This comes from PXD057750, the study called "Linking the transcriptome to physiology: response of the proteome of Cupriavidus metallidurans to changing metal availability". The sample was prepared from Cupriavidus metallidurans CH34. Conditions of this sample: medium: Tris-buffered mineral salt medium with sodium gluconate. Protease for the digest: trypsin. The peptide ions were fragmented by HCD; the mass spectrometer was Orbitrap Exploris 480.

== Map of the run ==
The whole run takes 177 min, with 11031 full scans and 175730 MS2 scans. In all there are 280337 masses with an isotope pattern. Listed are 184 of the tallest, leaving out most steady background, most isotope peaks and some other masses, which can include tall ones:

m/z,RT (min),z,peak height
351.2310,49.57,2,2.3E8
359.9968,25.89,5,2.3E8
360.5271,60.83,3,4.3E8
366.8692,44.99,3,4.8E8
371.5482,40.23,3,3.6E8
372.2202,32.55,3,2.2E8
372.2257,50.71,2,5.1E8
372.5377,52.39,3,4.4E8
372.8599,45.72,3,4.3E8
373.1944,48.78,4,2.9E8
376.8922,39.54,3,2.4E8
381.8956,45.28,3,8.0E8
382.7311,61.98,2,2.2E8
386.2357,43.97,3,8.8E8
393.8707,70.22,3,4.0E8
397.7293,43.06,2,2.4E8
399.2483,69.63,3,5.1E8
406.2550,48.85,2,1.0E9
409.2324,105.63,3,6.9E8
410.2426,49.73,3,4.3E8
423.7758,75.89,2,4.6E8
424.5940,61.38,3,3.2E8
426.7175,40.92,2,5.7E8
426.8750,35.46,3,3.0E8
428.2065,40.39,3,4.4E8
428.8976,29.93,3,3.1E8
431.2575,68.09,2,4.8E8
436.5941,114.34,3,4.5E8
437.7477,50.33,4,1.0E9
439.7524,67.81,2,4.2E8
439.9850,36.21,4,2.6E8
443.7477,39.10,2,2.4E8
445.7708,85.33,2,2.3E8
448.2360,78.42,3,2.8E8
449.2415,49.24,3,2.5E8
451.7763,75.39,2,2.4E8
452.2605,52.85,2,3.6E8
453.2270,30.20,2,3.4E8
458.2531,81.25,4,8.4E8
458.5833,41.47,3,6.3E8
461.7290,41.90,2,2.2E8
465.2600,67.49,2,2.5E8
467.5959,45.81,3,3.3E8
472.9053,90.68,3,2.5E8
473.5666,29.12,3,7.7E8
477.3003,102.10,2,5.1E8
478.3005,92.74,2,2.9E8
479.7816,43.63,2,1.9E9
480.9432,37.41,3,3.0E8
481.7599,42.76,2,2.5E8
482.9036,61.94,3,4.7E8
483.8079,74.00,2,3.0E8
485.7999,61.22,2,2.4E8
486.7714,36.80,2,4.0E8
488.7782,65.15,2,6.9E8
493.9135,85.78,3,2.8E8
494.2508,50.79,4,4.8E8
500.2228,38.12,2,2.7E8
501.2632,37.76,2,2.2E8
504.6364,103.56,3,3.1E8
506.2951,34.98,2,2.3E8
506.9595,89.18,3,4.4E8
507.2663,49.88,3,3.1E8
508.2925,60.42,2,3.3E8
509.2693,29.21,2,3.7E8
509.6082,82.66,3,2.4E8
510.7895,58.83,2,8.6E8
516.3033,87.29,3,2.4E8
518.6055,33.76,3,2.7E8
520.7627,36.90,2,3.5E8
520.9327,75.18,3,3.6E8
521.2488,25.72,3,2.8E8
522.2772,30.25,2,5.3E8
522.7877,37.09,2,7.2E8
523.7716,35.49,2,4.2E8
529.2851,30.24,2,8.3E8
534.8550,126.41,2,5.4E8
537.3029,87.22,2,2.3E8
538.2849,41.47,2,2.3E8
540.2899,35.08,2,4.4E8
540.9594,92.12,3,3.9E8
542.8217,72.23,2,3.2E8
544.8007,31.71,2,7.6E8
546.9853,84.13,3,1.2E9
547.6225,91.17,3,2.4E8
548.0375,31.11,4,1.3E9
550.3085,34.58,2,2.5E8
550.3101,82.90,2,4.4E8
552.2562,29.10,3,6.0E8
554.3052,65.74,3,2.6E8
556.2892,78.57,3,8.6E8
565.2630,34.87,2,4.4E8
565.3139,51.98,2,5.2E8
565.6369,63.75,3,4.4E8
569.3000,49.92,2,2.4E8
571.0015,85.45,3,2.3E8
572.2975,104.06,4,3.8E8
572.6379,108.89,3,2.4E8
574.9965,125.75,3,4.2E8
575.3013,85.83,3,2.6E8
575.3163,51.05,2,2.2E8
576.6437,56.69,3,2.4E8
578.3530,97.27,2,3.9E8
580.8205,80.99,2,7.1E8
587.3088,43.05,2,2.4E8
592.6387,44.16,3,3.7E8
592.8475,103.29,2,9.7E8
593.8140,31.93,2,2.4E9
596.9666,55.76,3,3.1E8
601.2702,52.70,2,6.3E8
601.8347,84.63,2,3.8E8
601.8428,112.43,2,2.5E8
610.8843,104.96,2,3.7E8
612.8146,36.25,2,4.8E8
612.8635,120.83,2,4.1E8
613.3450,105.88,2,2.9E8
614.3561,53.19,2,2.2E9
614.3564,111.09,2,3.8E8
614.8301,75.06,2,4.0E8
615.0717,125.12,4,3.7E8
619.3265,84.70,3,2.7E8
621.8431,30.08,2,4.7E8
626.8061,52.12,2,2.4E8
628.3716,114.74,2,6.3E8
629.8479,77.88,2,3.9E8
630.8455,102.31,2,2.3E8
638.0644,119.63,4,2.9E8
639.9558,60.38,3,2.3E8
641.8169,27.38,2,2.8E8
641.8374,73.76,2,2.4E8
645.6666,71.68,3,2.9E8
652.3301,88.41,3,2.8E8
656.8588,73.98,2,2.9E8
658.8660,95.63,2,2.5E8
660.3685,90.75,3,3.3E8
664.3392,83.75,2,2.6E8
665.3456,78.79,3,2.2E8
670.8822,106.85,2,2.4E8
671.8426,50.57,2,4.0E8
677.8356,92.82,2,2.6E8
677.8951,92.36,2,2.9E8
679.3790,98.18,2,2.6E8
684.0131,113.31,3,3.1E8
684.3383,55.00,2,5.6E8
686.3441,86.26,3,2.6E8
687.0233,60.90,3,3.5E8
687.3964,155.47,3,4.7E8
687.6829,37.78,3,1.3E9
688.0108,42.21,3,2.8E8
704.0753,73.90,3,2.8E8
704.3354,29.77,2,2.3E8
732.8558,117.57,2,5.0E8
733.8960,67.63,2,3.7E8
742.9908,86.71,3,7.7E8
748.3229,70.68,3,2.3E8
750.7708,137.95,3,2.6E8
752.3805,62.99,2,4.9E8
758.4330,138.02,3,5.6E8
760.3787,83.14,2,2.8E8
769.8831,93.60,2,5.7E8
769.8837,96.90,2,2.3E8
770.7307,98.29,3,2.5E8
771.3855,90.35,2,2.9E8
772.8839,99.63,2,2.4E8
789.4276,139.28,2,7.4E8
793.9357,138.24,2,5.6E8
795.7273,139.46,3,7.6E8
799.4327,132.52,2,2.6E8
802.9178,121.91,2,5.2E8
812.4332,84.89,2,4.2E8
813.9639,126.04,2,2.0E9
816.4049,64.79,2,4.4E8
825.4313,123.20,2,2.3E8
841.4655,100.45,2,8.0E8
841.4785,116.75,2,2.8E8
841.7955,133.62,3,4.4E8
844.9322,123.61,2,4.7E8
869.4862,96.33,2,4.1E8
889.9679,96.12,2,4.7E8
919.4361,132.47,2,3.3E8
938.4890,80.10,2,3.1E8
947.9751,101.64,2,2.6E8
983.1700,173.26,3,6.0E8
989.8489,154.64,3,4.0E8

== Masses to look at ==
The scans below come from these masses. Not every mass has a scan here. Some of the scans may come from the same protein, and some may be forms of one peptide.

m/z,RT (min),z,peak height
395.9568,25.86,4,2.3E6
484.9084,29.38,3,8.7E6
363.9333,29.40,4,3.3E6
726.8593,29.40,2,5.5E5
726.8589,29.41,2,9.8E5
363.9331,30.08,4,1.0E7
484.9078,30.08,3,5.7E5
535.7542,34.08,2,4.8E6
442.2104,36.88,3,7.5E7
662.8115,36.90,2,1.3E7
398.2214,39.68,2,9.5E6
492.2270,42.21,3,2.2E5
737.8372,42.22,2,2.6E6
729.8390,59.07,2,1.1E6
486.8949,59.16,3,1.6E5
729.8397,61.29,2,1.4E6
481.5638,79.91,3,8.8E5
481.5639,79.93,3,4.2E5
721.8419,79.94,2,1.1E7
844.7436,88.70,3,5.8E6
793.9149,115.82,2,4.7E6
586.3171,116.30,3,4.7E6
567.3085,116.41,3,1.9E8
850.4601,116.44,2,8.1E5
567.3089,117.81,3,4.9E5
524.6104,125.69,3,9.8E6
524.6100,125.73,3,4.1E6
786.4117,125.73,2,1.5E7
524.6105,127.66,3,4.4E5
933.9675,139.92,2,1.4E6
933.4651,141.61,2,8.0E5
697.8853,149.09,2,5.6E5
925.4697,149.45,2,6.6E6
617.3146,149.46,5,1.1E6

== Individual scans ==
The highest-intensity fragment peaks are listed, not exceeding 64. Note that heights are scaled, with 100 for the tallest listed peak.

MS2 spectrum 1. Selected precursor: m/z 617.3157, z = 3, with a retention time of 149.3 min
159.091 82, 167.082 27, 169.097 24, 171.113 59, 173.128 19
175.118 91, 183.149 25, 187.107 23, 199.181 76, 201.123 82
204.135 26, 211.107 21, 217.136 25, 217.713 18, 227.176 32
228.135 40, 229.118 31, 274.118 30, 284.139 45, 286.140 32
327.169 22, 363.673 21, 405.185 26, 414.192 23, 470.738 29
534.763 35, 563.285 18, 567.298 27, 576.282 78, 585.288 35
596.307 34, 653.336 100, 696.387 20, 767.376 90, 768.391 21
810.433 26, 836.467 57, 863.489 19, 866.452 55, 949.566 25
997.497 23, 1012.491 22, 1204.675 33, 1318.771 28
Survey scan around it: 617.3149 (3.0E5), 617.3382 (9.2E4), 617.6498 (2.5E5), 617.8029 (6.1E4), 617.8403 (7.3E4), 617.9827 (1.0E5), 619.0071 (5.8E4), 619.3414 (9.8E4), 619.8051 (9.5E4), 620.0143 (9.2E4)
Assignment: LIDIDPWMVNPYFAR (0.90)
From: Glutamate-cysteine ligase (gshA, Q1LRU8)
Fragment assignments:
- 159.091: imm. W
- 175.118: y1
- 199.181: a2
- 227.176: b2
- 327.169: y5(2+)
- 653.336: y5
- 767.376: y6
- 866.452: y7
- 997.497: y8

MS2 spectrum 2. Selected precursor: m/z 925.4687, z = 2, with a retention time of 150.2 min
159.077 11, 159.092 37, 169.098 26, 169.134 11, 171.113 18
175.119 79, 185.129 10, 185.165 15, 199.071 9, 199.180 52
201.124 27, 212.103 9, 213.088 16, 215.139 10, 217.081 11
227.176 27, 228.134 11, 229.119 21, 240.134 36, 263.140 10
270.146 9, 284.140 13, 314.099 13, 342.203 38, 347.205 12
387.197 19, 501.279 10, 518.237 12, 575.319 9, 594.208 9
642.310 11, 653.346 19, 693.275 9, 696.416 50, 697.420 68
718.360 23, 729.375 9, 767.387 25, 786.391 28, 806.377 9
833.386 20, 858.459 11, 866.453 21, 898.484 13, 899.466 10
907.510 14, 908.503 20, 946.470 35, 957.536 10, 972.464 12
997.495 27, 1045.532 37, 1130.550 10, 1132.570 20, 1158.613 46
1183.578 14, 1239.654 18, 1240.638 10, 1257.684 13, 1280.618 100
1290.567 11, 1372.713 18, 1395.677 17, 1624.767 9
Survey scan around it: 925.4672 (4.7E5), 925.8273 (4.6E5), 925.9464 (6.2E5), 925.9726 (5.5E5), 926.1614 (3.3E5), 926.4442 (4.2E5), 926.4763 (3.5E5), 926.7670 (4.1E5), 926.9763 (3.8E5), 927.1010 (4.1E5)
The same neutral mass as scan 1, at another charge. The peaks in common include scan 1's b2, y1, y5, y6, y7 and y8.
Assignment: LIDIDPWMVNPYFAR (0.99)
From: Glutamate-cysteine ligase (gshA, Q1LRU8)
Fragment assignments:
- 159.092: imm. W
- 175.119: y1
- 199.180: a2
- 227.176: b2
- 342.203: b3
- 653.346: y5
- 767.387: y6
- 866.453: y7
- 997.495: y8
- 1183.578: y9
- 1280.618: y10
Probable co-eluting peptide: DSEFDVLVLDISMPDR/2 at m/z 925.95, with y3 387.197, y4 518.237, b5 594.208, b6 693.275, y6 718.360, y7 833.386, y8 946.470, y9 1045.532, y11 1257.684, y12 1372.713

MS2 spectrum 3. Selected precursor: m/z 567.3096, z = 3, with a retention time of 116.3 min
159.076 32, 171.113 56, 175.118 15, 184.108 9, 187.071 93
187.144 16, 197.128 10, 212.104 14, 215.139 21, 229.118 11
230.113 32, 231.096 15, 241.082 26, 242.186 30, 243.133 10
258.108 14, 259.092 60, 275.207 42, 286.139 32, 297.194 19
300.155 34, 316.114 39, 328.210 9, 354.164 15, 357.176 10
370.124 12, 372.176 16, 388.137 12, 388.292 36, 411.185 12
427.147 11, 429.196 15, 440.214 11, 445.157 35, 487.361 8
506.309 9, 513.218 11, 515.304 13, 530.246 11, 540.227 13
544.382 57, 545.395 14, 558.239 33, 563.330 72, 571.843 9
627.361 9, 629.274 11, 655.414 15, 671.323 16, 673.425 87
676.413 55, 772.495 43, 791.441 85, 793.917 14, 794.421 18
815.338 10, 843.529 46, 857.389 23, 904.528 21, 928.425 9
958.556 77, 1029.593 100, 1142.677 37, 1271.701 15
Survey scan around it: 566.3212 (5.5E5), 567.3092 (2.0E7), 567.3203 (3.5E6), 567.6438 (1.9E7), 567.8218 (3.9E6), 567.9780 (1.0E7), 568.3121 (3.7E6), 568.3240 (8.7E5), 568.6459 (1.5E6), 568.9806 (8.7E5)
Assignment: IGEEELADAVEGVLKK (0.99)
From: Glutamate-cysteine ligase (gshA, Q1LRU8)
Fragment assignments:
- 159.076: int(GE-CO)
- 171.113: b2
- 187.071: int(GE)
- 215.139: int(EL-CO)
- 229.118: int(VE)
- 231.096: int(EE-CO)
- 241.082: int(EE-H2O)
- 242.186: int(LK)
- 243.133: int(EL)
- 258.108: int(ADA)
- 259.092: int(EE)
- 275.207: y2
- 286.139: int(DAV)
- 300.155: b3
- 316.114: int(GEE)
- 328.210: y6-H2O(2+)
- 354.164: int(EEL-H2O)
- 357.176: int(ADAV)
- 370.124: int(EEE-H2O)
- 372.176: int(EEL)
- 388.137: int(EEE)
- 388.292: y3
- 411.185: b4-H2O
- 429.196: b4
- 445.157: int(GEEE)
- 487.361: y4
- 515.304: y10(2+)
- 530.246: a5
- 540.227: b5-H2O
- 544.382: y5
- 558.239: b5
- 563.330: y11-NH3(2+)
- 571.843: y11(2+)
- 627.361: y12-H2O(2+)
- 655.414: y6-H2O
- 671.323: b6
- 673.425: y6
- 772.495: y7
- 793.917: y15(2+)
- 794.421: y15(2+) iso1
- 843.529: y8
- 857.389: b8
- 928.425: b9
- 958.556: y9
- 1029.593: y10
- 1142.677: y11
Probable co-eluting peptide: AGTLDIGAFLR/2 at m/z 567.32, with y1 175.118, b3 230.113, y4 506.309, y6 676.413, y7 791.441, y8 904.528

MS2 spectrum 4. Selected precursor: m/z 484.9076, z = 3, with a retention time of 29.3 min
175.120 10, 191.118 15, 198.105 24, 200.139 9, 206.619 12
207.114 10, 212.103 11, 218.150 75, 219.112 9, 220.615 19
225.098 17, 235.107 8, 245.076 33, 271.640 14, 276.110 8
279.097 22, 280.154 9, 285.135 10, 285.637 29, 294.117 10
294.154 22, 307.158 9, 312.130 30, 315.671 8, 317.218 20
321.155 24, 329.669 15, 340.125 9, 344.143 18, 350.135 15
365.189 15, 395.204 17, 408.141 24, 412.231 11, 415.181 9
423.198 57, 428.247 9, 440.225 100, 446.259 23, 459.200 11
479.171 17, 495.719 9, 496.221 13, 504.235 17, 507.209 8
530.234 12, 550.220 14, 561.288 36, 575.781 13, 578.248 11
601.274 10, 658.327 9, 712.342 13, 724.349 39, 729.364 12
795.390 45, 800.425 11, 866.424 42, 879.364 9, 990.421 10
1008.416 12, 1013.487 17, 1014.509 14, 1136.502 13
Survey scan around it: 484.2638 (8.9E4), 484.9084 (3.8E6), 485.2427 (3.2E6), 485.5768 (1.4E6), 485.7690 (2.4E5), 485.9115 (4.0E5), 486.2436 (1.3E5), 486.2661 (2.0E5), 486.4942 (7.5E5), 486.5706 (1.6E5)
Assignment: KSSHFAAYDEVAK (0.99)
From: Glutamate-cysteine ligase (gshA, Q1LRU8)
Fragment assignments:
- 191.118: int(FA-CO)
- 200.139: y2-H2O
- 207.114: int(AY-CO)
- 212.103: b4-NH3(2+)
- 218.150: y2
- 219.112: int(FA)
- 220.615: b4(2+)
- 225.098: int(SH)
- 235.107: int(AY)
- 245.076: int(DE)
- 279.097: int(YD)
- 285.135: int(HF)
- 285.637: b5-NH3(2+)
- 294.117: int(SSH-H2O)
- 294.154: b5(2+)
- 312.130: int(SSH)
- 317.218: y3
- 321.155: b6-NH3(2+)
- 329.669: b6(2+)
- 344.143: int(DEV)
- 350.135: int(AYD)
- 365.189: b7(2+)
- 408.141: int(YDE)
- 412.231: a4
- 415.181: int(DEVA)
- 423.198: b4-NH3
- 428.247: y4-H2O
- 440.225: b4
- 446.259: y4
- 459.200: int(SSHF)
- 495.719: b9-NH3(2+)
- 504.235: b9(2+)
- 507.209: int(YDEV)
- 561.288: y5
- 575.781: y10(2+)
- 658.327: b6
- 712.342: b7-NH3
- 724.349: y6
- 729.364: b7
- 795.390: y7
- 866.424: y8
- 990.421: b9-NH3
- 1013.487: y9
- 1136.502: b10

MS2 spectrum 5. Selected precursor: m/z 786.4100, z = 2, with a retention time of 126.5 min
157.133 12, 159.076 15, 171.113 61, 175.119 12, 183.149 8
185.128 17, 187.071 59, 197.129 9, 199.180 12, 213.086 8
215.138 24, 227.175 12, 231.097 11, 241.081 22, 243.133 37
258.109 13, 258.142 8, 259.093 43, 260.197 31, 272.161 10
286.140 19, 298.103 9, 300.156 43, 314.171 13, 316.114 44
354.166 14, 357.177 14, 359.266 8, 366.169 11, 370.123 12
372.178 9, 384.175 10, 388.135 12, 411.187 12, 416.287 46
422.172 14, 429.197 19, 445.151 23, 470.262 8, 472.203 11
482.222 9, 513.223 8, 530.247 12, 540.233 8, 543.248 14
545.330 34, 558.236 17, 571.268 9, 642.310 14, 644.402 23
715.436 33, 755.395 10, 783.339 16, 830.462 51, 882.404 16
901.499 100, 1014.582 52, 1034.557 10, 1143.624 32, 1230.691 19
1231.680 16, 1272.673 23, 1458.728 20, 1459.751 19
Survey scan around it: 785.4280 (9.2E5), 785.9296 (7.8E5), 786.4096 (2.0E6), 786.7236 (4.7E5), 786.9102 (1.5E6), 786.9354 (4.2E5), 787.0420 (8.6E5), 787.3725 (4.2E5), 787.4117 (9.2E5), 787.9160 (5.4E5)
Against scan 3, the neutral mass is about 128.10 Da lighter. The peaks in common include scan 3's b2, b3, b4 and b5. Shifted by that mass: scan 3's y3 to 260.197 (y2 here), y4 to 359.266 (y3 here), y5 to 416.287 (y4 here), y6 to 545.330 (y5 here), y7 to 644.402 (y6 here).
Assignment: IGEEELADAVEGVLK (0.99)
From: Glutamate-cysteine ligase (gshA, Q1LRU8)
Fragment assignments:
- 157.133: int(LA-CO)
- 159.076: int(GE-CO)
- 171.113: b2
- 185.128: int(LA)
- 187.071: int(GE)
- 215.138: int(EL-CO)
- 231.097: int(EE-CO)
- 241.081: int(EE-H2O)
- 243.133: int(EL)
- 258.109: int(ADA)
- 259.093: int(EE)
- 260.197: y2
- 272.161: a3
- 286.140: int(DAV)
- 298.103: int(GEE-H2O)
- 300.156: b3
- 314.171: int(ELA)
- 316.114: int(GEE)
- 354.166: int(EEL-H2O)
- 357.177: int(ADAV)
- 359.266: y3
- 370.123: int(EEE-H2O)
- 372.178: int(EEL)
- 388.135: int(EEE)
- 411.187: b4-H2O
- 416.287: y4
- 429.197: b4
- 530.247: a5
- 540.233: b5-H2O
- 545.330: y5
- 558.236: b5
- 644.402: y6
- 715.436: y7
- 830.462: y8
- 901.499: y9
- 1014.582: y10
- 1143.624: y11
- 1272.673: y12
- 1458.728: y14

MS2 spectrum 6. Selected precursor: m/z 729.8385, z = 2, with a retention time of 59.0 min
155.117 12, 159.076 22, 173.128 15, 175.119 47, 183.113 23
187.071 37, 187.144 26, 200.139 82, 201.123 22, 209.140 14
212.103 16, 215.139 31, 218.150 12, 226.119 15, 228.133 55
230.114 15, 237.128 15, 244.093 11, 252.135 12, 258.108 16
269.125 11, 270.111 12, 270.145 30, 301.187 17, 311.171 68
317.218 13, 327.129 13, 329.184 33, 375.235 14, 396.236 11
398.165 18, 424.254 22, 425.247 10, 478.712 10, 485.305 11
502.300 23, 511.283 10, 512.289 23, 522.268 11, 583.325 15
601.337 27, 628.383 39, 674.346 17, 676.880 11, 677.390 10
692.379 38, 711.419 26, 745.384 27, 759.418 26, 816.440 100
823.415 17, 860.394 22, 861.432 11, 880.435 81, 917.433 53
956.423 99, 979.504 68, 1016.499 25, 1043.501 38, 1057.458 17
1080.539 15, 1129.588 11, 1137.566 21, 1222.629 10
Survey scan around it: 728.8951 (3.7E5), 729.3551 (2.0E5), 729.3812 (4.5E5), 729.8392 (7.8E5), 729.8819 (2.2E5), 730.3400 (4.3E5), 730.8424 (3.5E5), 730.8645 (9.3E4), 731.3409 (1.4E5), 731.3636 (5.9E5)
Assignment: ADAGTYGMGIM[Oxidation]TVR (0.99)
From: Glutamate-cysteine ligase (gshA, Q1LRU8)
Fragment assignments:
- 159.076: a2
- 175.119: y1
- 187.071: b2
- 230.114: a3
- 244.093: int(DAG)
- 258.108: b3
- 375.235: y3
- 398.165: b5-H2O
- 522.268: y4
- 692.379: y6
- 759.418: y7-CH4SO
- 816.440: y8-CH4SO
- 823.415: y7
- 880.435: y8
- 979.504: y9-CH4SO
- 1043.501: y9
- 1137.566: y11-CH4SO

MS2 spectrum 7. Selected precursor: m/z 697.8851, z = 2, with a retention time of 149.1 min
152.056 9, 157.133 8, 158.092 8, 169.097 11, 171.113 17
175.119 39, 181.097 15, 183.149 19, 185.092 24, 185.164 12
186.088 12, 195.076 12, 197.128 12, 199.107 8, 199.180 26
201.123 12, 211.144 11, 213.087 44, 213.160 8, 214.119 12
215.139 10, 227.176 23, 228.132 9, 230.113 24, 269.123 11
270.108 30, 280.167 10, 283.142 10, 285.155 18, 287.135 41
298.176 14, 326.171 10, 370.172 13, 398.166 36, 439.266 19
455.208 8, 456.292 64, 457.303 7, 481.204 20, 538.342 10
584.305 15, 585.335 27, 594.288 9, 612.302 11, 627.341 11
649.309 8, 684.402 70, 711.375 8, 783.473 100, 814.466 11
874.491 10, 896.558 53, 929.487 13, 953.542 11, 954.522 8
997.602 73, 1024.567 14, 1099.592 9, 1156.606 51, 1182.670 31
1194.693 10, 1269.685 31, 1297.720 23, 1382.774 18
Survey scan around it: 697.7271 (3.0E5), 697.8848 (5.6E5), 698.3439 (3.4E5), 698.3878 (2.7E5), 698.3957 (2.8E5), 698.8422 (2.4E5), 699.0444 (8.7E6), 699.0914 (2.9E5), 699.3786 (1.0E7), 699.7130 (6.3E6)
Assignment: PDGQTLVVEPLAR (0.99)
From: Glutamate-cysteine ligase (gshA, Q1LRU8)
Fragment assignments:
- 158.092: y1-NH3
- 175.119: y1
- 183.149: int(PL-CO)
- 185.092: a2
- 185.164: int(LV-CO)
- 186.088: int(GQ)
- 195.076: b2-H2O
- 197.128: int(TL-H2O)
- 211.144: int(PL)
- 213.087: b2
- 213.160: int(LV)
- 215.139: int(TL)
- 230.113: int(QT)
- 269.123: int(GQT-H2O)
- 270.108: b3
- 287.135: int(GQT)
- 326.171: int(VEP)
- 370.172: a4
- 398.166: b4
- 439.266: y4-NH3
- 456.292: y4
- 481.204: b5-H2O
- 584.305: a6
- 585.335: y5
- 594.288: b6-H2O
- 612.302: b6
- 684.402: y6
- 783.473: y7
- 896.558: y8
- 997.602: y9
- 1182.670: y11
- 1297.720: y12

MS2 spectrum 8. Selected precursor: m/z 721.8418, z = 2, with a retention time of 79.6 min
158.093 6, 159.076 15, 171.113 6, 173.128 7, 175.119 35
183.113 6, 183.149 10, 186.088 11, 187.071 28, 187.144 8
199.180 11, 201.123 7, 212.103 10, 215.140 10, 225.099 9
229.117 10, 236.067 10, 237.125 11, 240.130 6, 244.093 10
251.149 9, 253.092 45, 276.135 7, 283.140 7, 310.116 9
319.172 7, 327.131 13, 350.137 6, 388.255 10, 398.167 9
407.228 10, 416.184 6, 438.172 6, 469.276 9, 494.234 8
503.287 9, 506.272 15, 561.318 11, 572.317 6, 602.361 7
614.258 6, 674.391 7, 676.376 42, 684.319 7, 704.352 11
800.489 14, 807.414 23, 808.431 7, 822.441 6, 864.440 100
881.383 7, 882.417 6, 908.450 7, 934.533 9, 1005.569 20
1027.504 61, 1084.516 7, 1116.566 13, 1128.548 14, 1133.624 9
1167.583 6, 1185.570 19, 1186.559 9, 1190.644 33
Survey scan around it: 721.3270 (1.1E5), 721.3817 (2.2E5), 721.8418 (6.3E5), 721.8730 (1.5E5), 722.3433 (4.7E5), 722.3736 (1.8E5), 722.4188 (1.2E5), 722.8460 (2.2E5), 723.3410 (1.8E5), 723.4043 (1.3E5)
Against scan 6, this peptide measures about 15.99 Da lighter. The peaks in common include that scan's b2 and y1. Shifted by that mass: that scan's y4 to 506.272, y6 to 676.376, y7 to 807.414, y8 to 864.440, y9 to 1027.504.
Assignment: ADAGTYGMGIMTVR (0.99)
From: Glutamate-cysteine ligase (gshA, Q1LRU8)
Fragment assignments:
- 158.093: y1-NH3
- 159.076: a2
- 171.113: int(GI)
- 173.128: int(TV-CO)
- 175.119: y1
- 183.113: int(TV-H2O)
- 187.071: b2
- 201.123: int(TV)
- 244.093: int(DAG)
- 398.167: b5-H2O
- 416.184: b5
- 506.272: y4
- 676.376: y6
- 807.414: y7
- 864.440: y8
- 1027.504: y9
- 1128.548: y10
- 1167.583: y11-H2O
- 1185.570: y11

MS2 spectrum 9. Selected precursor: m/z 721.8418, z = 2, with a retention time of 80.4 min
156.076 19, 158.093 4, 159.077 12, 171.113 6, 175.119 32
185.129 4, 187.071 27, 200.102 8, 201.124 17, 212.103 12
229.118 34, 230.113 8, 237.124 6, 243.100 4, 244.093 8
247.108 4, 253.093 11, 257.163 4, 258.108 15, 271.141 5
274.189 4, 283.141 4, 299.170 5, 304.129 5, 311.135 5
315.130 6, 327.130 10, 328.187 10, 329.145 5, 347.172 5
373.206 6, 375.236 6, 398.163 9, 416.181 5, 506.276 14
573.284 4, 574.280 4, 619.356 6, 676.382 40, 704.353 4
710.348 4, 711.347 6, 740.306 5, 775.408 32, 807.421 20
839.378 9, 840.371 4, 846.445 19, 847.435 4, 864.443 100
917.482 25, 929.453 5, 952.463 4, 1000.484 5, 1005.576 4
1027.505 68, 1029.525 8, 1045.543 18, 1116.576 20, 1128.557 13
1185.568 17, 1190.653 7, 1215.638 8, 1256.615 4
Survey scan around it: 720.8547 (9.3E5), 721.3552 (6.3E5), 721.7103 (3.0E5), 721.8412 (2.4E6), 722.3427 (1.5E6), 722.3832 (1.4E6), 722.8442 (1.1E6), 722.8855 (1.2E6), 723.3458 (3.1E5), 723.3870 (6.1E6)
The same precursor as scan 8. The peaks in common include scan 8's y1, y4, y6, y7, y8, y9, y10 and y11.
Assignment: ADAGTYGMGIMTVR (0.99)
From: Glutamate-cysteine ligase (gshA, Q1LRU8)
Fragment assignments:
- 158.093: y1-NH3
- 159.077: a2
- 171.113: int(GI)
- 175.119: y1
- 187.071: b2
- 201.124: int(TV)
- 230.113: a3
- 244.093: int(DAG)
- 257.163: y2-NH3
- 258.108: b3
- 274.189: y2
- 315.130: b4
- 375.236: y3
- 398.163: b5-H2O
- 416.181: b5
- 506.276: y4
- 619.356: y5
- 676.382: y6
- 807.421: y7
- 864.443: y8
- 1027.505: y9
- 1128.557: y10
- 1185.568: y11
- 1256.615: y12
Probable co-eluting peptide: VEVAQAAPQLFDR/2 at m/z 722.38, with b2 229.118, b3 328.187, y6 775.408, y7 846.445, y8 917.482, y9 1045.543, y10 1116.576

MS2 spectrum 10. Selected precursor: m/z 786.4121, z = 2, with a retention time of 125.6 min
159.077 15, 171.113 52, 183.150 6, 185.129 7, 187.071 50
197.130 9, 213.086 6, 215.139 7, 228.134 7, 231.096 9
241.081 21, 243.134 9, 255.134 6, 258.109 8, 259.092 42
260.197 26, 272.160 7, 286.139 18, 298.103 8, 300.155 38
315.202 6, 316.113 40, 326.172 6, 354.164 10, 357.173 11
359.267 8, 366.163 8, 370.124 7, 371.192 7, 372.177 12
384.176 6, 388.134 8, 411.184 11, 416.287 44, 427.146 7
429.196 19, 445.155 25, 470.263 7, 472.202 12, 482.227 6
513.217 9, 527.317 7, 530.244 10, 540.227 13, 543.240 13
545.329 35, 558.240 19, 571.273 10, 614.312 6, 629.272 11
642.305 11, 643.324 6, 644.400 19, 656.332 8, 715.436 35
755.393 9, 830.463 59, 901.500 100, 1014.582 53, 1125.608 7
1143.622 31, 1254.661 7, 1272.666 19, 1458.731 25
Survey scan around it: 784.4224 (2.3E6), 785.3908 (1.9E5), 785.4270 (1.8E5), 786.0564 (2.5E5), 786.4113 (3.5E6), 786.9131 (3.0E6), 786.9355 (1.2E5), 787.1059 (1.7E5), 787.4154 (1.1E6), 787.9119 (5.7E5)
Same precursor as scan 5. The peaks in common include scan 5's y6, y7, y8, y9, y10, y11, y12 and y14.
Assignment: IGEEELADAVEGVLK (0.99)
From: Glutamate-cysteine ligase (gshA, Q1LRU8)
Fragment assignments:
- 159.077: int(GE-CO)
- 171.113: b2
- 185.129: int(LA)
- 187.071: int(GE)
- 215.139: int(EL-CO)
- 231.096: int(EE-CO)
- 241.081: int(EE-H2O)
- 243.134: int(EL)
- 258.109: int(ADA)
- 259.092: int(EE)
- 260.197: y2
- 272.160: a3
- 286.139: int(DAV)
- 298.103: int(GEE-H2O)
- 300.155: b3
- 316.113: int(GEE)
- 354.164: int(EEL-H2O)
- 359.267: y3
- 370.124: int(EEE-H2O)
- 371.192: int(LADA)
- 372.177: int(EEL)
- 388.134: int(EEE)
- 411.184: b4-H2O
- 416.287: y4
- 429.196: b4
- 445.155: int(GEEE)
- 527.317: y5-H2O
- 530.244: a5
- 540.227: b5-H2O
- 545.329: y5
- 558.240: b5
- 644.400: y6
- 715.436: y7
- 830.463: y8
- 901.500: y9
- 1014.582: y10
- 1125.608: y11-H2O
- 1143.622: y11
- 1254.661: y12-H2O
- 1272.666: y12
- 1458.731: y14

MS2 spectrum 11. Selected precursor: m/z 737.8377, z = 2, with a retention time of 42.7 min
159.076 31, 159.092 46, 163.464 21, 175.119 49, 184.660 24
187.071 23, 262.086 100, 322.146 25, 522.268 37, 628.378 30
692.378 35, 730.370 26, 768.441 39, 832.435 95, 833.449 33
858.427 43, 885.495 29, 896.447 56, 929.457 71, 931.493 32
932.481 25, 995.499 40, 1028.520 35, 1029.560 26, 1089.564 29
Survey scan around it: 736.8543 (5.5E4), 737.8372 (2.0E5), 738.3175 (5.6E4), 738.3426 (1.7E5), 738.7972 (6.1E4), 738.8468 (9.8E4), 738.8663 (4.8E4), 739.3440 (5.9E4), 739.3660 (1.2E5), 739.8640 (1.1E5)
Against scan 6, this peptide measures about 16.00 Da heavier. Recurring here: that scan's b2, y1, y4 and y6. Moved by the same mass: scan 6's y8 to 896.447.
Assignment: ADAGTYGM[Oxidation]GIM[Oxidation]TVR (0.90)
From: Glutamate-cysteine ligase (gshA, Q1LRU8)
Fragment assignments:
- 159.076: a2
- 175.119: y1
- 187.071: b2
- 262.086: int(GM[Oxidation]G)
- 522.268: y4
- 628.378: y6-CH4SO
- 692.378: y6
- 832.435: y8-CH4SO
- 896.447: y8
- 995.499: y9-CH4SO

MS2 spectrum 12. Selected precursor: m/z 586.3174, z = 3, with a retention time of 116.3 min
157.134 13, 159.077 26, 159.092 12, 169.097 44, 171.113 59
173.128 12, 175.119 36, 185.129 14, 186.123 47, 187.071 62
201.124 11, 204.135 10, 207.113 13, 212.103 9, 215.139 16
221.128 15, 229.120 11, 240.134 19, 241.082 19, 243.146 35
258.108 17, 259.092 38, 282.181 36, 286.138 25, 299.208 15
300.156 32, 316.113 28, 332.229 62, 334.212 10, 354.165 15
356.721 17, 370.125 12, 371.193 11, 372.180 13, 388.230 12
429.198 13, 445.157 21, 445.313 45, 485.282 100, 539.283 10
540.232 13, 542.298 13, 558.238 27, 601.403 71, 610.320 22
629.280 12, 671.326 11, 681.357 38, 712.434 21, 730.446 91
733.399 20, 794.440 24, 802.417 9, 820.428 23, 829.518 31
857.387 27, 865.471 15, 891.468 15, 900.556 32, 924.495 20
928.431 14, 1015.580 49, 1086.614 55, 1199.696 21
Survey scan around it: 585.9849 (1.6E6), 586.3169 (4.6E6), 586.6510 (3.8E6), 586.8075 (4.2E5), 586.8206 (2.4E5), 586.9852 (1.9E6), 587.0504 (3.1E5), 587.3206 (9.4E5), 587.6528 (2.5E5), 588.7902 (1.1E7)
Relative to scan 3, the neutral mass is about 57.02 Da heavier. The peaks in common include that scan's b2, b3, b4, b5, b6, b8 and b9. Shifted by that mass: scan 3's y2 to 332.229, y3 to 445.313, y5 to 601.403, y6 to 730.446, y7 to 829.518.
Assignment: IGEEELADAVEGVLKK[Carbamidomethyl] (0.75)
From: Glutamate-cysteine ligase (gshA, Q1LRU8), if the peptide is right
Fragment assignments:
- 157.134: int(LA-CO)
- 159.077: int(GE-CO)
- 171.113: b2
- 185.129: int(LA)
- 186.123: y1-H2O
- 187.071: int(GE)
- 201.124: int(VE-CO)
- 204.135: y1
- 229.120: int(VE)
- 241.082: int(EE-H2O)
- 258.108: int(ADA)
- 259.092: int(EE)
- 286.138: int(DAV)
- 300.156: b3
- 316.113: int(GEE)
- 332.229: y2
- 356.721: y6-H2O(2+)
- 371.193: int(LADA)
- 429.198: b4
- 445.157: int(GEEE)
- 445.313: y3
- 540.232: b5-H2O
- 558.238: b5
- 601.403: y5
- 671.326: b6
- 712.434: y6-H2O
- 730.446: y6
- 829.518: y7
- 857.387: b8
- 900.556: y8
- 928.431: b9
- 1015.580: y9
- 1086.614: y10
- 1199.696: y11

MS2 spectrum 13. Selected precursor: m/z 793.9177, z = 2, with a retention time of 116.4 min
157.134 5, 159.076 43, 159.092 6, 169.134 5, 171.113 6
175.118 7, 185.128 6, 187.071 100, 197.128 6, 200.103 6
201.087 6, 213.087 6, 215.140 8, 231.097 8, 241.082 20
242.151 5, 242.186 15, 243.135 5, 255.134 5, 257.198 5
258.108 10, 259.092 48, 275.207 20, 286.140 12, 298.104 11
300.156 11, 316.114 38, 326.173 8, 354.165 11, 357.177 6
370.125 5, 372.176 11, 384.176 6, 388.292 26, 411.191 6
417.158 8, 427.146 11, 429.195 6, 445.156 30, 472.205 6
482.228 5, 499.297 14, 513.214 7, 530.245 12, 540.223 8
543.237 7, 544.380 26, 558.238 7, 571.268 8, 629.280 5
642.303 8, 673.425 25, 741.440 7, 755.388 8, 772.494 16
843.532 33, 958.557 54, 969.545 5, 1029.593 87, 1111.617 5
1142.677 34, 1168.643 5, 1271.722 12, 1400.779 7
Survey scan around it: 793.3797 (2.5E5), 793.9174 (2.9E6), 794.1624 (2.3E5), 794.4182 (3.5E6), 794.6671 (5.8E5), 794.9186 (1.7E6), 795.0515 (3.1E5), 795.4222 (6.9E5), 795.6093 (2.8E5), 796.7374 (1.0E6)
Compared with scan 3, this peptide measures about 113.09 Da lighter. Recurring here: scan 3's y3, y5, y6, y7, y8, y9, y10 and y11. Shifted by that mass: that scan's b3 to 187.071 (b2 here), b4 to 316.114 (b3 here), b5 to 445.156 (b4 here), b6 to 558.238 (b5 here).
Assignment: GEEELADAVEGVLKK (0.99)
From: Glutamate-cysteine ligase (gshA, Q1LRU8)
Fragment assignments:
- 157.134: int(LA-CO)
- 159.076: a2
- 171.113: int(AV)
- 185.128: int(LA)
- 187.071: b2
- 215.140: int(EL-CO)
- 231.097: int(EE-CO)
- 241.082: int(EE-H2O)
- 242.186: int(LK)
- 243.135: int(EL)
- 257.198: y2-H2O
- 258.108: int(ADA)
- 259.092: int(EE)
- 275.207: y2
- 286.140: int(DAV)
- 298.104: b3-H2O
- 300.156: int(LAD)
- 316.114: b3
- 354.165: int(EEL-H2O)
- 357.177: int(ADAV)
- 372.176: int(EEL)
- 388.292: y3
- 427.146: b4-H2O
- 429.195: int(ELAD)
- 445.156: b4
- 530.245: a5
- 540.223: b5-H2O
- 544.380: y5
- 558.238: b5
- 629.280: b6
- 673.425: y6
- 772.494: y7
- 843.532: y8
- 958.557: y9
- 1029.593: y10
- 1142.677: y11
- 1271.722: y12

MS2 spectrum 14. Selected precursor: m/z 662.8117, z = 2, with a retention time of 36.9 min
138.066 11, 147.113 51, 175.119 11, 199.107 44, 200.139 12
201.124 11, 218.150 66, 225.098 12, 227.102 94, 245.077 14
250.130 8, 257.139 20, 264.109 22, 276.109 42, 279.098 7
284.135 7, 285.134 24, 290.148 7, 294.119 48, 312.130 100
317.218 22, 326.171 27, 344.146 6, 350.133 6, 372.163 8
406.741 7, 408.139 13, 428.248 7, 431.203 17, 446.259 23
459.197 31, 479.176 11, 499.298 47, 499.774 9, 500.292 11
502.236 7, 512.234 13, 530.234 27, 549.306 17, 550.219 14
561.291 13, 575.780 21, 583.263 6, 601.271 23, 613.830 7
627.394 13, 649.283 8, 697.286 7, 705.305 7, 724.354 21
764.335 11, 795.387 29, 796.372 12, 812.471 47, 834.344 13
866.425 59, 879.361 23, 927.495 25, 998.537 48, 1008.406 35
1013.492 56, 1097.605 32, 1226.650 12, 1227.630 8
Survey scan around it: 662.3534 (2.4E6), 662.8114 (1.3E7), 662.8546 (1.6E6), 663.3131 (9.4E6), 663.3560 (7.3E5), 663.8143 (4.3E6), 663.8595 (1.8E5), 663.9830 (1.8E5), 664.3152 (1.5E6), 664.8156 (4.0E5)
Relative to scan 4, the neutral mass is about 128.09 Da lighter. Shared peaks include that scan's y3, y4, y5, y6, y7, y8, y9 and y10(2+). Shifted by that mass: that scan's b4 to 312.130 (b3 here), b6 to 530.234 (b5 here), b7 to 601.271 (b6 here), b10 to 1008.406 (b9 here).
Assignment: SSHFAAYDEVAK (0.99)
From: Glutamate-cysteine ligase (gshA, Q1LRU8)
Fragment assignments:
- 147.113: y1
- 200.139: y2-H2O
- 201.124: y2-NH3
- 218.150: y2
- 225.098: int(SH)
- 245.077: int(DE)
- 257.139: int(HF-CO)
- 279.098: int(YD)
- 284.135: a3
- 285.134: int(HF)
- 290.148: int(FAA)
- 294.119: b3-H2O
- 312.130: b3
- 317.218: y3
- 344.146: int(DEV)
- 350.133: int(AYD)
- 408.139: int(YDE)
- 428.248: y4-H2O
- 431.203: a4
- 446.259: y4
- 459.197: b4
- 479.176: int(AYDE)
- 530.234: b5
- 561.291: y5
- 575.780: y10(2+)
- 583.263: b6-H2O
- 601.271: b6
- 724.354: y6
- 764.335: b7
- 795.387: y7
- 866.425: y8
- 879.361: b8
- 1008.406: b9
- 1013.492: y9

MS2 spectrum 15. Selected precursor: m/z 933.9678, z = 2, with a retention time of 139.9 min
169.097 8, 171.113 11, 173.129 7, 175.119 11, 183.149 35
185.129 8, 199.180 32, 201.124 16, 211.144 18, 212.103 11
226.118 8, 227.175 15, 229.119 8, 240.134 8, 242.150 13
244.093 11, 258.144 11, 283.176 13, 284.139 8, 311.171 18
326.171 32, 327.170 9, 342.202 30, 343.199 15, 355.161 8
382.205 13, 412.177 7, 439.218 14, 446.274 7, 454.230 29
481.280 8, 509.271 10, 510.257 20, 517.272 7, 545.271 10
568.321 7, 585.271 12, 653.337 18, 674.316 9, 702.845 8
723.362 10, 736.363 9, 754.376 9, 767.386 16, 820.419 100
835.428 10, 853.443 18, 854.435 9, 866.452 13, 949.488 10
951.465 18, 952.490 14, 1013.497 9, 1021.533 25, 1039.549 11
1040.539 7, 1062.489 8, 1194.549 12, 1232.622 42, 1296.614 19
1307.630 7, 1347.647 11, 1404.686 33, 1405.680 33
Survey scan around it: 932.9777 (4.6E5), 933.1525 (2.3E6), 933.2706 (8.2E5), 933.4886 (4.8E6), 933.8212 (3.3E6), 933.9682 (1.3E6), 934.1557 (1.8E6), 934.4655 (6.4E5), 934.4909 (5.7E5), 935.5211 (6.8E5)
Assignment: LIDIDPWM[Oxidation]VNPYFAR selected as M+1 (0.95)
From: Glutamate-cysteine ligase (gshA, Q1LRU8)
Fragment assignments:
- 175.119: y1
- 199.180: a2
- 227.175: b2
- 342.202: b3
- 653.337: y5
- 767.386: y6
- 835.428: b7-H2O
- 853.443: b7
- 866.452: y7
- 949.488: y8-CH4SO
- 1013.497: y8
- 1232.622: y10-CH4SO
- 1296.614: y10
- 1347.647: y11-CH4SO

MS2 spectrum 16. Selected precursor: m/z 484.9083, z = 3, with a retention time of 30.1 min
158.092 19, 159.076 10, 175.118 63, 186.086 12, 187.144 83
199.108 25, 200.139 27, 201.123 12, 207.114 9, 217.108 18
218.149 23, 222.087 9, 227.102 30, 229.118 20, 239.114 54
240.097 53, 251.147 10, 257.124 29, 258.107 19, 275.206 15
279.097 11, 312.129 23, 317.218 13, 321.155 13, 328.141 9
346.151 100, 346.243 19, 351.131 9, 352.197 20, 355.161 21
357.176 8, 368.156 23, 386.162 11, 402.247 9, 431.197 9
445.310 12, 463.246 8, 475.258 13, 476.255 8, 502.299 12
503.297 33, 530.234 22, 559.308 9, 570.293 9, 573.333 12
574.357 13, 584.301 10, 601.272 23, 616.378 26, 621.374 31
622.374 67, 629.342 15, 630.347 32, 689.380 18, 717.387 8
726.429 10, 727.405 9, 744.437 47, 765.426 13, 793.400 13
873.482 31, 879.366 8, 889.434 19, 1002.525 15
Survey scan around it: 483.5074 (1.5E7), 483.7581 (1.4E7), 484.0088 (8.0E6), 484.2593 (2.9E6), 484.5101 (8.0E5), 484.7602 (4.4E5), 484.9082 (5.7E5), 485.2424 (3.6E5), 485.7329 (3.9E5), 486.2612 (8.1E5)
Against scan 14, the neutral mass is about 128.09 Da heavier. Recurring here: scan 14's b3, b5, b6 and b8. Shifted by that mass: that scan's y1 to 275.206 (y2 here), y2 to 346.243 (y3 here), y3 to 445.310 (y4 here), y4 to 574.357 (y5 here), y5 to 689.380 (y6 here).
Assignment: SSHFAAYDEVAKK (0.90)
From: Glutamate-cysteine ligase (gshA, Q1LRU8)
Fragment assignments:
- 275.206: y2
- 312.129: b3
- 346.243: y3
- 445.310: y4
- 530.234: b5
- 574.357: y5
- 601.272: b6
- 689.380: y6
- 879.366: b8

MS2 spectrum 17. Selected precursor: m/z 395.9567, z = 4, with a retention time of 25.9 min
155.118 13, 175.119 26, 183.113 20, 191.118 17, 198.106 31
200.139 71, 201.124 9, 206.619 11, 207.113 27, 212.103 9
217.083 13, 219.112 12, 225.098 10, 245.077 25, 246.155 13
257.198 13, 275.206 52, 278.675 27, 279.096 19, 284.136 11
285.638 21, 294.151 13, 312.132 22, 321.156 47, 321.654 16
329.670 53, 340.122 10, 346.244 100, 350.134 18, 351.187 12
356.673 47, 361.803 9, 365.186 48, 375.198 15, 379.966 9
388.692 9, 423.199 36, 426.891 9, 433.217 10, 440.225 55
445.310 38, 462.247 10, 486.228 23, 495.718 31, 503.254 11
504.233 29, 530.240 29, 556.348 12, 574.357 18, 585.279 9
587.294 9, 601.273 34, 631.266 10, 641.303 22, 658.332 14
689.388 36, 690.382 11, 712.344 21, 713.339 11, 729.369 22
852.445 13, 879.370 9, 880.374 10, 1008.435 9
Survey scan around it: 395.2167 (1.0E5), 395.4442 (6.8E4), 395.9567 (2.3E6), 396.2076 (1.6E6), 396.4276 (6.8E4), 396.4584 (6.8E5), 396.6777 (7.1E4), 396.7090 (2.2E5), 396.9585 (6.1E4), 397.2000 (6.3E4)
Against scan 16, the neutral mass is about 128.09 Da heavier. Shared peaks include that scan's y2, y3, y4, y5 and y6. Moved by the same mass: scan 16's b3 to 440.225 (b4 here), b5 to 658.332 (b6 here), b6 to 729.369 (b7 here).
Assignment: KSSHFAAYDEVAKK (0.99)
From: Glutamate-cysteine ligase (gshA, Q1LRU8)
Fragment assignments:
- 191.118: int(FA-CO)
- 200.139: int(AK)
- 212.103: b4-NH3(2+)
- 217.083: int(DE-CO)
- 219.112: int(FA)
- 225.098: int(SH)
- 245.077: int(DE)
- 257.198: y2-H2O
- 275.206: y2
- 278.675: y5-H2O(2+)
- 279.096: int(YD)
- 285.638: b5-NH3(2+)
- 294.151: b5(2+)
- 312.132: int(SSH)
- 321.156: b6-NH3(2+)
- 329.670: b6(2+)
- 346.244: y3
- 350.134: int(AYD)
- 356.673: b7-NH3(2+)
- 365.186: b7(2+)
- 423.199: b4-NH3
- 426.891: y11(3+)
- 440.225: b4
- 445.310: y4
- 462.247: y8(2+)
- 495.718: b9-NH3(2+)
- 504.233: b9(2+)
- 556.348: y5-H2O
- 574.357: y5
- 587.294: b5
- 641.303: b6-NH3
- 658.332: b6
- 689.388: y6
- 712.344: b7-NH3
- 729.369: b7
- 852.445: y7

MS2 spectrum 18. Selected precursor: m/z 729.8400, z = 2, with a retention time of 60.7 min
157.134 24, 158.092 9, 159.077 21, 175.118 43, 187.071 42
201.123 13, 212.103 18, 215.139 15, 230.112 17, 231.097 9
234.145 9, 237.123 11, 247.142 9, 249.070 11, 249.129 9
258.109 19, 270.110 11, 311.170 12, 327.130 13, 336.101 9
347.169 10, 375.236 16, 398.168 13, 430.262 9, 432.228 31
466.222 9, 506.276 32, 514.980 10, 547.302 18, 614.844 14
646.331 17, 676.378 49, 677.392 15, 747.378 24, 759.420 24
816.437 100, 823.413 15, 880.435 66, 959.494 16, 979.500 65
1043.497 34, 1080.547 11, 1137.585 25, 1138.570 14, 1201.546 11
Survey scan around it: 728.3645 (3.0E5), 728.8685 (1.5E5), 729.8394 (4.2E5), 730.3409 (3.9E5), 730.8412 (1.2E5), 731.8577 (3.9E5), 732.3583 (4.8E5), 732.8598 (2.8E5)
The same precursor as scan 6, but 2 min later. A modification may sit on another residue here, which would move the fragments between the two sites. Shared peaks include scan 6's b2, b3, y1, y3, y7, y8 and y9.
Assignment: ADAGTYGM[Oxidation]GIMTVR (0.99)
From: Glutamate-cysteine ligase (gshA, Q1LRU8)
Fragment assignments:
- 158.092: y1-NH3
- 159.077: a2
- 175.118: y1
- 187.071: b2
- 230.112: a3
- 258.109: b3
- 375.236: y3
- 398.168: b5-H2O
- 506.276: y4
- 676.378: y6
- 759.420: y7-CH4SO
- 816.437: y8-CH4SO
- 823.413: y7
- 880.435: y8
- 979.500: y9-CH4SO
- 1043.497: y9
- 1080.547: y10-CH4SO

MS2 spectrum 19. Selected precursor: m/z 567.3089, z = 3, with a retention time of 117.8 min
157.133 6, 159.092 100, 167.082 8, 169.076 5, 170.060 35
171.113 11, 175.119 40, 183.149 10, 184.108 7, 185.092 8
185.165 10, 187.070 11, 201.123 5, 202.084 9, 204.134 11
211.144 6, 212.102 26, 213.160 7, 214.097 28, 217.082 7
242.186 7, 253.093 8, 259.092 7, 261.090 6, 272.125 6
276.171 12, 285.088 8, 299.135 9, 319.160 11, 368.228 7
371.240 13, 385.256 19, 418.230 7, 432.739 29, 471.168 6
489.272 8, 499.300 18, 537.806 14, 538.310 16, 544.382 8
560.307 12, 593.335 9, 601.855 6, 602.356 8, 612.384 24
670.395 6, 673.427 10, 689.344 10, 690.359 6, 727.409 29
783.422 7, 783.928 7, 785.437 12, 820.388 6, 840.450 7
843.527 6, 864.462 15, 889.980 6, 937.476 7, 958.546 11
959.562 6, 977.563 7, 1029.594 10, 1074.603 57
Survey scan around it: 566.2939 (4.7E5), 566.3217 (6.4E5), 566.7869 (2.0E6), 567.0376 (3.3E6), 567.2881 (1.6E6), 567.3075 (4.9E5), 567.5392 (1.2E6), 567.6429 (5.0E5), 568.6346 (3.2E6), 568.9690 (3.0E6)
The same precursor as scan 3, but 2 min later. Shared peaks include that scan's b2, y5, y6, y8, y9 and y10.
Assignment: IGEEELADAVEGVLKK (0.90)
From: Glutamate-cysteine ligase (gshA, Q1LRU8)
Fragment assignments:
- 171.113: b2
- 544.382: y5
- 673.427: y6
- 843.527: y8
- 958.546: y9
- 1029.594: y10

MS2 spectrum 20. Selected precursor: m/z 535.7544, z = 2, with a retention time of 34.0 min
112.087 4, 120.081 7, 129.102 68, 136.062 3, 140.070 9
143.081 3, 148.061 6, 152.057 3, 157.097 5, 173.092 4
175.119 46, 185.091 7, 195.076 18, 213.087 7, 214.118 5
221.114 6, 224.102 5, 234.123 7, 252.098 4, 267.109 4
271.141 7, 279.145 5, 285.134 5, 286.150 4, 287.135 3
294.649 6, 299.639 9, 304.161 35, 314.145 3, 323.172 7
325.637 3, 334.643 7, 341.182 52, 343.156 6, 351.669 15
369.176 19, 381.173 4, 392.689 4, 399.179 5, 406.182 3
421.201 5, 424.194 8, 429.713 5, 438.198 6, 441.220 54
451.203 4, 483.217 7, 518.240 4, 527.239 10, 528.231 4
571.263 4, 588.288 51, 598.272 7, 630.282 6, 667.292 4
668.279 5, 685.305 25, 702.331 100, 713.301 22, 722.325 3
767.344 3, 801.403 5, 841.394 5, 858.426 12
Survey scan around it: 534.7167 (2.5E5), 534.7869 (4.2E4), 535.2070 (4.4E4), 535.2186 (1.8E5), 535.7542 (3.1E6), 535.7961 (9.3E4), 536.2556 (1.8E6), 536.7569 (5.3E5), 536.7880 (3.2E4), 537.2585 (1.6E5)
Assignment: [Gln->pyro-Glu]-QTGVNFHER (0.99)
From: Glutamate-cysteine ligase (gshA, Q1LRU8)
Fragment assignments:
- 112.087: imm. R-NH3
- 120.081: imm. F
- 129.102: int(GV-CO)
- 157.097: int(GV)
- 175.119: y1
- 185.091: a2
- 195.076: b2-H2O
- 213.087: b2
- 214.118: int(VN)
- 252.098: b3-H2O
- 267.109: int(HE)
- 271.141: int(GVN)
- 285.134: int(FH)
- 286.150: y2-H2O
- 287.135: y2-NH3
- 294.649: y4(2+)
- 304.161: y2
- 341.182: a4
- 343.156: y5-NH3(2+)
- 351.669: y5(2+)
- 369.176: b4
- 392.689: y6-NH3(2+)
- 399.179: int(NFH)
- 421.201: y7-NH3(2+)
- 424.194: y3-NH3
- 429.713: y7(2+)
- 441.220: y3
- 483.217: b5
- 527.239: parent-NH3(2+)
- 571.263: y4-NH3
- 588.288: y4
- 630.282: b6
- 685.305: y5-NH3
- 702.331: y5
- 767.344: b7
- 801.403: y6
- 841.394: y7-NH3
- 858.426: y7

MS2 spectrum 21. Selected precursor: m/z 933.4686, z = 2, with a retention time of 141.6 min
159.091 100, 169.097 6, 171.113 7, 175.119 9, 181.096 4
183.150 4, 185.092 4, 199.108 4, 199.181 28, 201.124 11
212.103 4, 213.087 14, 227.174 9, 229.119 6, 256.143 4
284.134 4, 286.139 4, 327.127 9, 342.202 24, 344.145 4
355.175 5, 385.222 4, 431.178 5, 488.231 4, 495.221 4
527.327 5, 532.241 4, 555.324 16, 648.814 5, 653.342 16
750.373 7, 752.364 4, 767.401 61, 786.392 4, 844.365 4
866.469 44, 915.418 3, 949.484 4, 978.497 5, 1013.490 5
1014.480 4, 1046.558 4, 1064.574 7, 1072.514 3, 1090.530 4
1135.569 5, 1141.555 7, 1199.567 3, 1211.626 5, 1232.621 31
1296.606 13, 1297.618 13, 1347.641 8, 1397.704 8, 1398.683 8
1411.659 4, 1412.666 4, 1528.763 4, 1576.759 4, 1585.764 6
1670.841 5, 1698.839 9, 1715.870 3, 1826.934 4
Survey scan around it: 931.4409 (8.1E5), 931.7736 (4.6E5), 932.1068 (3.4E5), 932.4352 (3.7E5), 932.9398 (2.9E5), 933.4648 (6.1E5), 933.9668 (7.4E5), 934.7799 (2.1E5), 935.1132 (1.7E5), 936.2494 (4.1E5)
Relative to scan 1, this peptide measures about 16.00 Da heavier. The peaks in common include scan 1's b2, y1 and y5. Moved by the same mass: that scan's y8 to 1013.490.
Assignment: LIDIDPWM[Oxidation]VNPYFAR (0.99)
From: Glutamate-cysteine ligase (gshA, Q1LRU8)
Fragment assignments:
- 159.091: imm. W
- 175.119: y1
- 185.092: int(DP-CO)
- 199.181: a2
- 201.124: int(ID-CO)
- 212.103: int(NP)
- 213.087: int(DP)
- 227.174: b2
- 229.119: int(ID)
- 342.202: b3
- 344.145: int(DID)
- 431.178: int(PWM[Oxidation])
- 648.814: y10(2+)
- 653.342: y5
- 949.484: y8-CH4SO
- 1013.490: y8
- 1135.569: y9-CH4SO
- 1199.567: y9
- 1232.621: y10-CH4SO
- 1296.606: y10
- 1297.618: y10 iso1
- 1347.641: y11-CH4SO
- 1411.659: y11
- 1412.666: y11 iso1

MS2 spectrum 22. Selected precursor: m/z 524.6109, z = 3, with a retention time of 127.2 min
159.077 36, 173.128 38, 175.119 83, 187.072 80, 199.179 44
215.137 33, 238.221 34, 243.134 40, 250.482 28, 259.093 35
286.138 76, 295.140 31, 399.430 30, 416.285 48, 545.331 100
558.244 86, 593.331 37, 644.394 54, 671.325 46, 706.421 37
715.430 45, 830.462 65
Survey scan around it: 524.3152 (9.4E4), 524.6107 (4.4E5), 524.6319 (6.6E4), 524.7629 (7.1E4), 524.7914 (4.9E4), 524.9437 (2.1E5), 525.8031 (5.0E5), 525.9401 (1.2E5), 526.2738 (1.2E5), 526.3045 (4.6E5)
Same neutral mass as scan 10, at another charge, but 2 min later. The peaks in common include scan 10's b5, y4, y5, y6, y7 and y8.
Assignment: IGEEELADAVEGVLK (0.99)
From: Glutamate-cysteine ligase (gshA, Q1LRU8)
Fragment assignments:
- 159.077: int(GE-CO)
- 187.072: int(GE)
- 215.137: int(EL-CO)
- 243.134: int(EL)
- 259.093: int(EE)
- 286.138: int(DAV)
- 416.285: y4
- 545.331: y5
- 558.244: b5
- 644.394: y6
- 671.325: b6
- 715.430: y7
- 830.462: y8

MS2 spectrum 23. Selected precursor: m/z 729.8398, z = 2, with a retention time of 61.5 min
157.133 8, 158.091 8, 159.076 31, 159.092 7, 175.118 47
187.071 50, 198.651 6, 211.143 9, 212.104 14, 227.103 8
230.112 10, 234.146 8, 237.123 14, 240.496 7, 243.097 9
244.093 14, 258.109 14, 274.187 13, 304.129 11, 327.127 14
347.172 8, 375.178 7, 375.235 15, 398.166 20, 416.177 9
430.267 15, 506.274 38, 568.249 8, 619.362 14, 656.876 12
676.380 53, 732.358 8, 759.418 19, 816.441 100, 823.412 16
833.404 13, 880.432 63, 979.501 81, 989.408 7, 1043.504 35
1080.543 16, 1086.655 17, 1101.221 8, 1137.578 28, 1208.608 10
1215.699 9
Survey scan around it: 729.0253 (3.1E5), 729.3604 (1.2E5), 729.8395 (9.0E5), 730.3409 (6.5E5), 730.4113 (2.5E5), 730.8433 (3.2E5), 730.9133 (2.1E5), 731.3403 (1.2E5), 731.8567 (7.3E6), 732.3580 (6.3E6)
Same precursor as scan 18. The peaks in common include that scan's b3, y1, y3, y4, y6, y7, y8 and y9.
Assignment: ADAGTYGM[Oxidation]GIMTVR (0.99)
From: Glutamate-cysteine ligase (gshA, Q1LRU8)
Fragment assignments:
- 158.091: y1-NH3
- 159.076: a2
- 175.118: y1
- 187.071: b2
- 230.112: a3
- 244.093: int(DAG)
- 258.109: b3
- 274.187: y2
- 375.235: y3
- 398.166: b5-H2O
- 416.177: b5
- 506.274: y4
- 619.362: y5
- 676.380: y6
- 759.418: y7-CH4SO
- 816.441: y8-CH4SO
- 823.412: y7
- 880.432: y8
- 979.501: y9-CH4SO
- 1043.504: y9
- 1080.543: y10-CH4SO
- 1137.578: y11-CH4SO
- 1208.608: y12-CH4SO

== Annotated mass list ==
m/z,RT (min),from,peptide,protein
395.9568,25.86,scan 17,KSSHFAAYDEVAKK,gshA
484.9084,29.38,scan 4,KSSHFAAYDEVAK,gshA
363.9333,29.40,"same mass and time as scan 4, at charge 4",KSSHFAAYDEVAK,gshA
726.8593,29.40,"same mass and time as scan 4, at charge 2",KSSHFAAYDEVAK,gshA
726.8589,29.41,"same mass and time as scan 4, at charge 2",KSSHFAAYDEVAK,gshA
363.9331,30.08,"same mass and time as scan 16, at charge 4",SSHFAAYDEVAKK,gshA
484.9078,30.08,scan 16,SSHFAAYDEVAKK,gshA
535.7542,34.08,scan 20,[Gln->pyro-Glu]-QTGVNFHER,gshA
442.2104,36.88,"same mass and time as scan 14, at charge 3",SSHFAAYDEVAK,gshA
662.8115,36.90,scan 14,SSHFAAYDEVAK,gshA
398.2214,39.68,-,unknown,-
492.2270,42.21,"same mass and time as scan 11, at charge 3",ADAGTYGM[Oxidation]GIM[Oxidation]TVR,gshA
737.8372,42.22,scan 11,ADAGTYGM[Oxidation]GIM[Oxidation]TVR,gshA
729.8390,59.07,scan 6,ADAGTYGMGIM[Oxidation]TVR,gshA
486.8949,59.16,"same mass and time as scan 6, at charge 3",ADAGTYGMGIM[Oxidation]TVR,gshA
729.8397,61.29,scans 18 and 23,ADAGTYGM[Oxidation]GIMTVR,gshA
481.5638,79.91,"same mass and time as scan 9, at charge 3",ADAGTYGMGIMTVR,gshA
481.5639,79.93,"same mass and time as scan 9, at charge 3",ADAGTYGMGIMTVR,gshA
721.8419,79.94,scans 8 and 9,ADAGTYGMGIMTVR,gshA
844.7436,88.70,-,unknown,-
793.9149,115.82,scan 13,GEEELADAVEGVLKK,gshA
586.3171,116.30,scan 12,IGEEELADAVEGVLKK[Carbamidomethyl] (uncertain),"gshA, if the peptide is right"
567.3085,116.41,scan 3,IGEEELADAVEGVLKK,gshA
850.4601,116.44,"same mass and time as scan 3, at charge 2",IGEEELADAVEGVLKK,gshA
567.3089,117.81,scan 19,IGEEELADAVEGVLKK,gshA
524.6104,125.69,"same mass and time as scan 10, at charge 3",IGEEELADAVEGVLK,gshA
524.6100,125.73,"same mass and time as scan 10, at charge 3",IGEEELADAVEGVLK,gshA
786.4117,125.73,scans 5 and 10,IGEEELADAVEGVLK,gshA
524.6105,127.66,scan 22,IGEEELADAVEGVLK,gshA
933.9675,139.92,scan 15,LIDIDPWM[Oxidation]VNPYFAR selected as M+1,gshA
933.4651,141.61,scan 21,LIDIDPWM[Oxidation]VNPYFAR,gshA
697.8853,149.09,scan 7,PDGQTLVVEPLAR,gshA
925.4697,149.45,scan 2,LIDIDPWMVNPYFAR,gshA
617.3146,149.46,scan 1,LIDIDPWMVNPYFAR,gshA

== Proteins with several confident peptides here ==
- Scans 1, 2, 3, 4, 5, 6, 7, 8, 9, 10, 11, 13, 14, 15, 16, 17, 18, 19, 20, 21, 22 and 23: 11 peptides of Glutamate-cysteine ligase (gshA, Q1LRU8). These scans cover residues 145-157, 210-223, 227-266 and 286-299 of its 431 residues. Scan 12 may belong here too.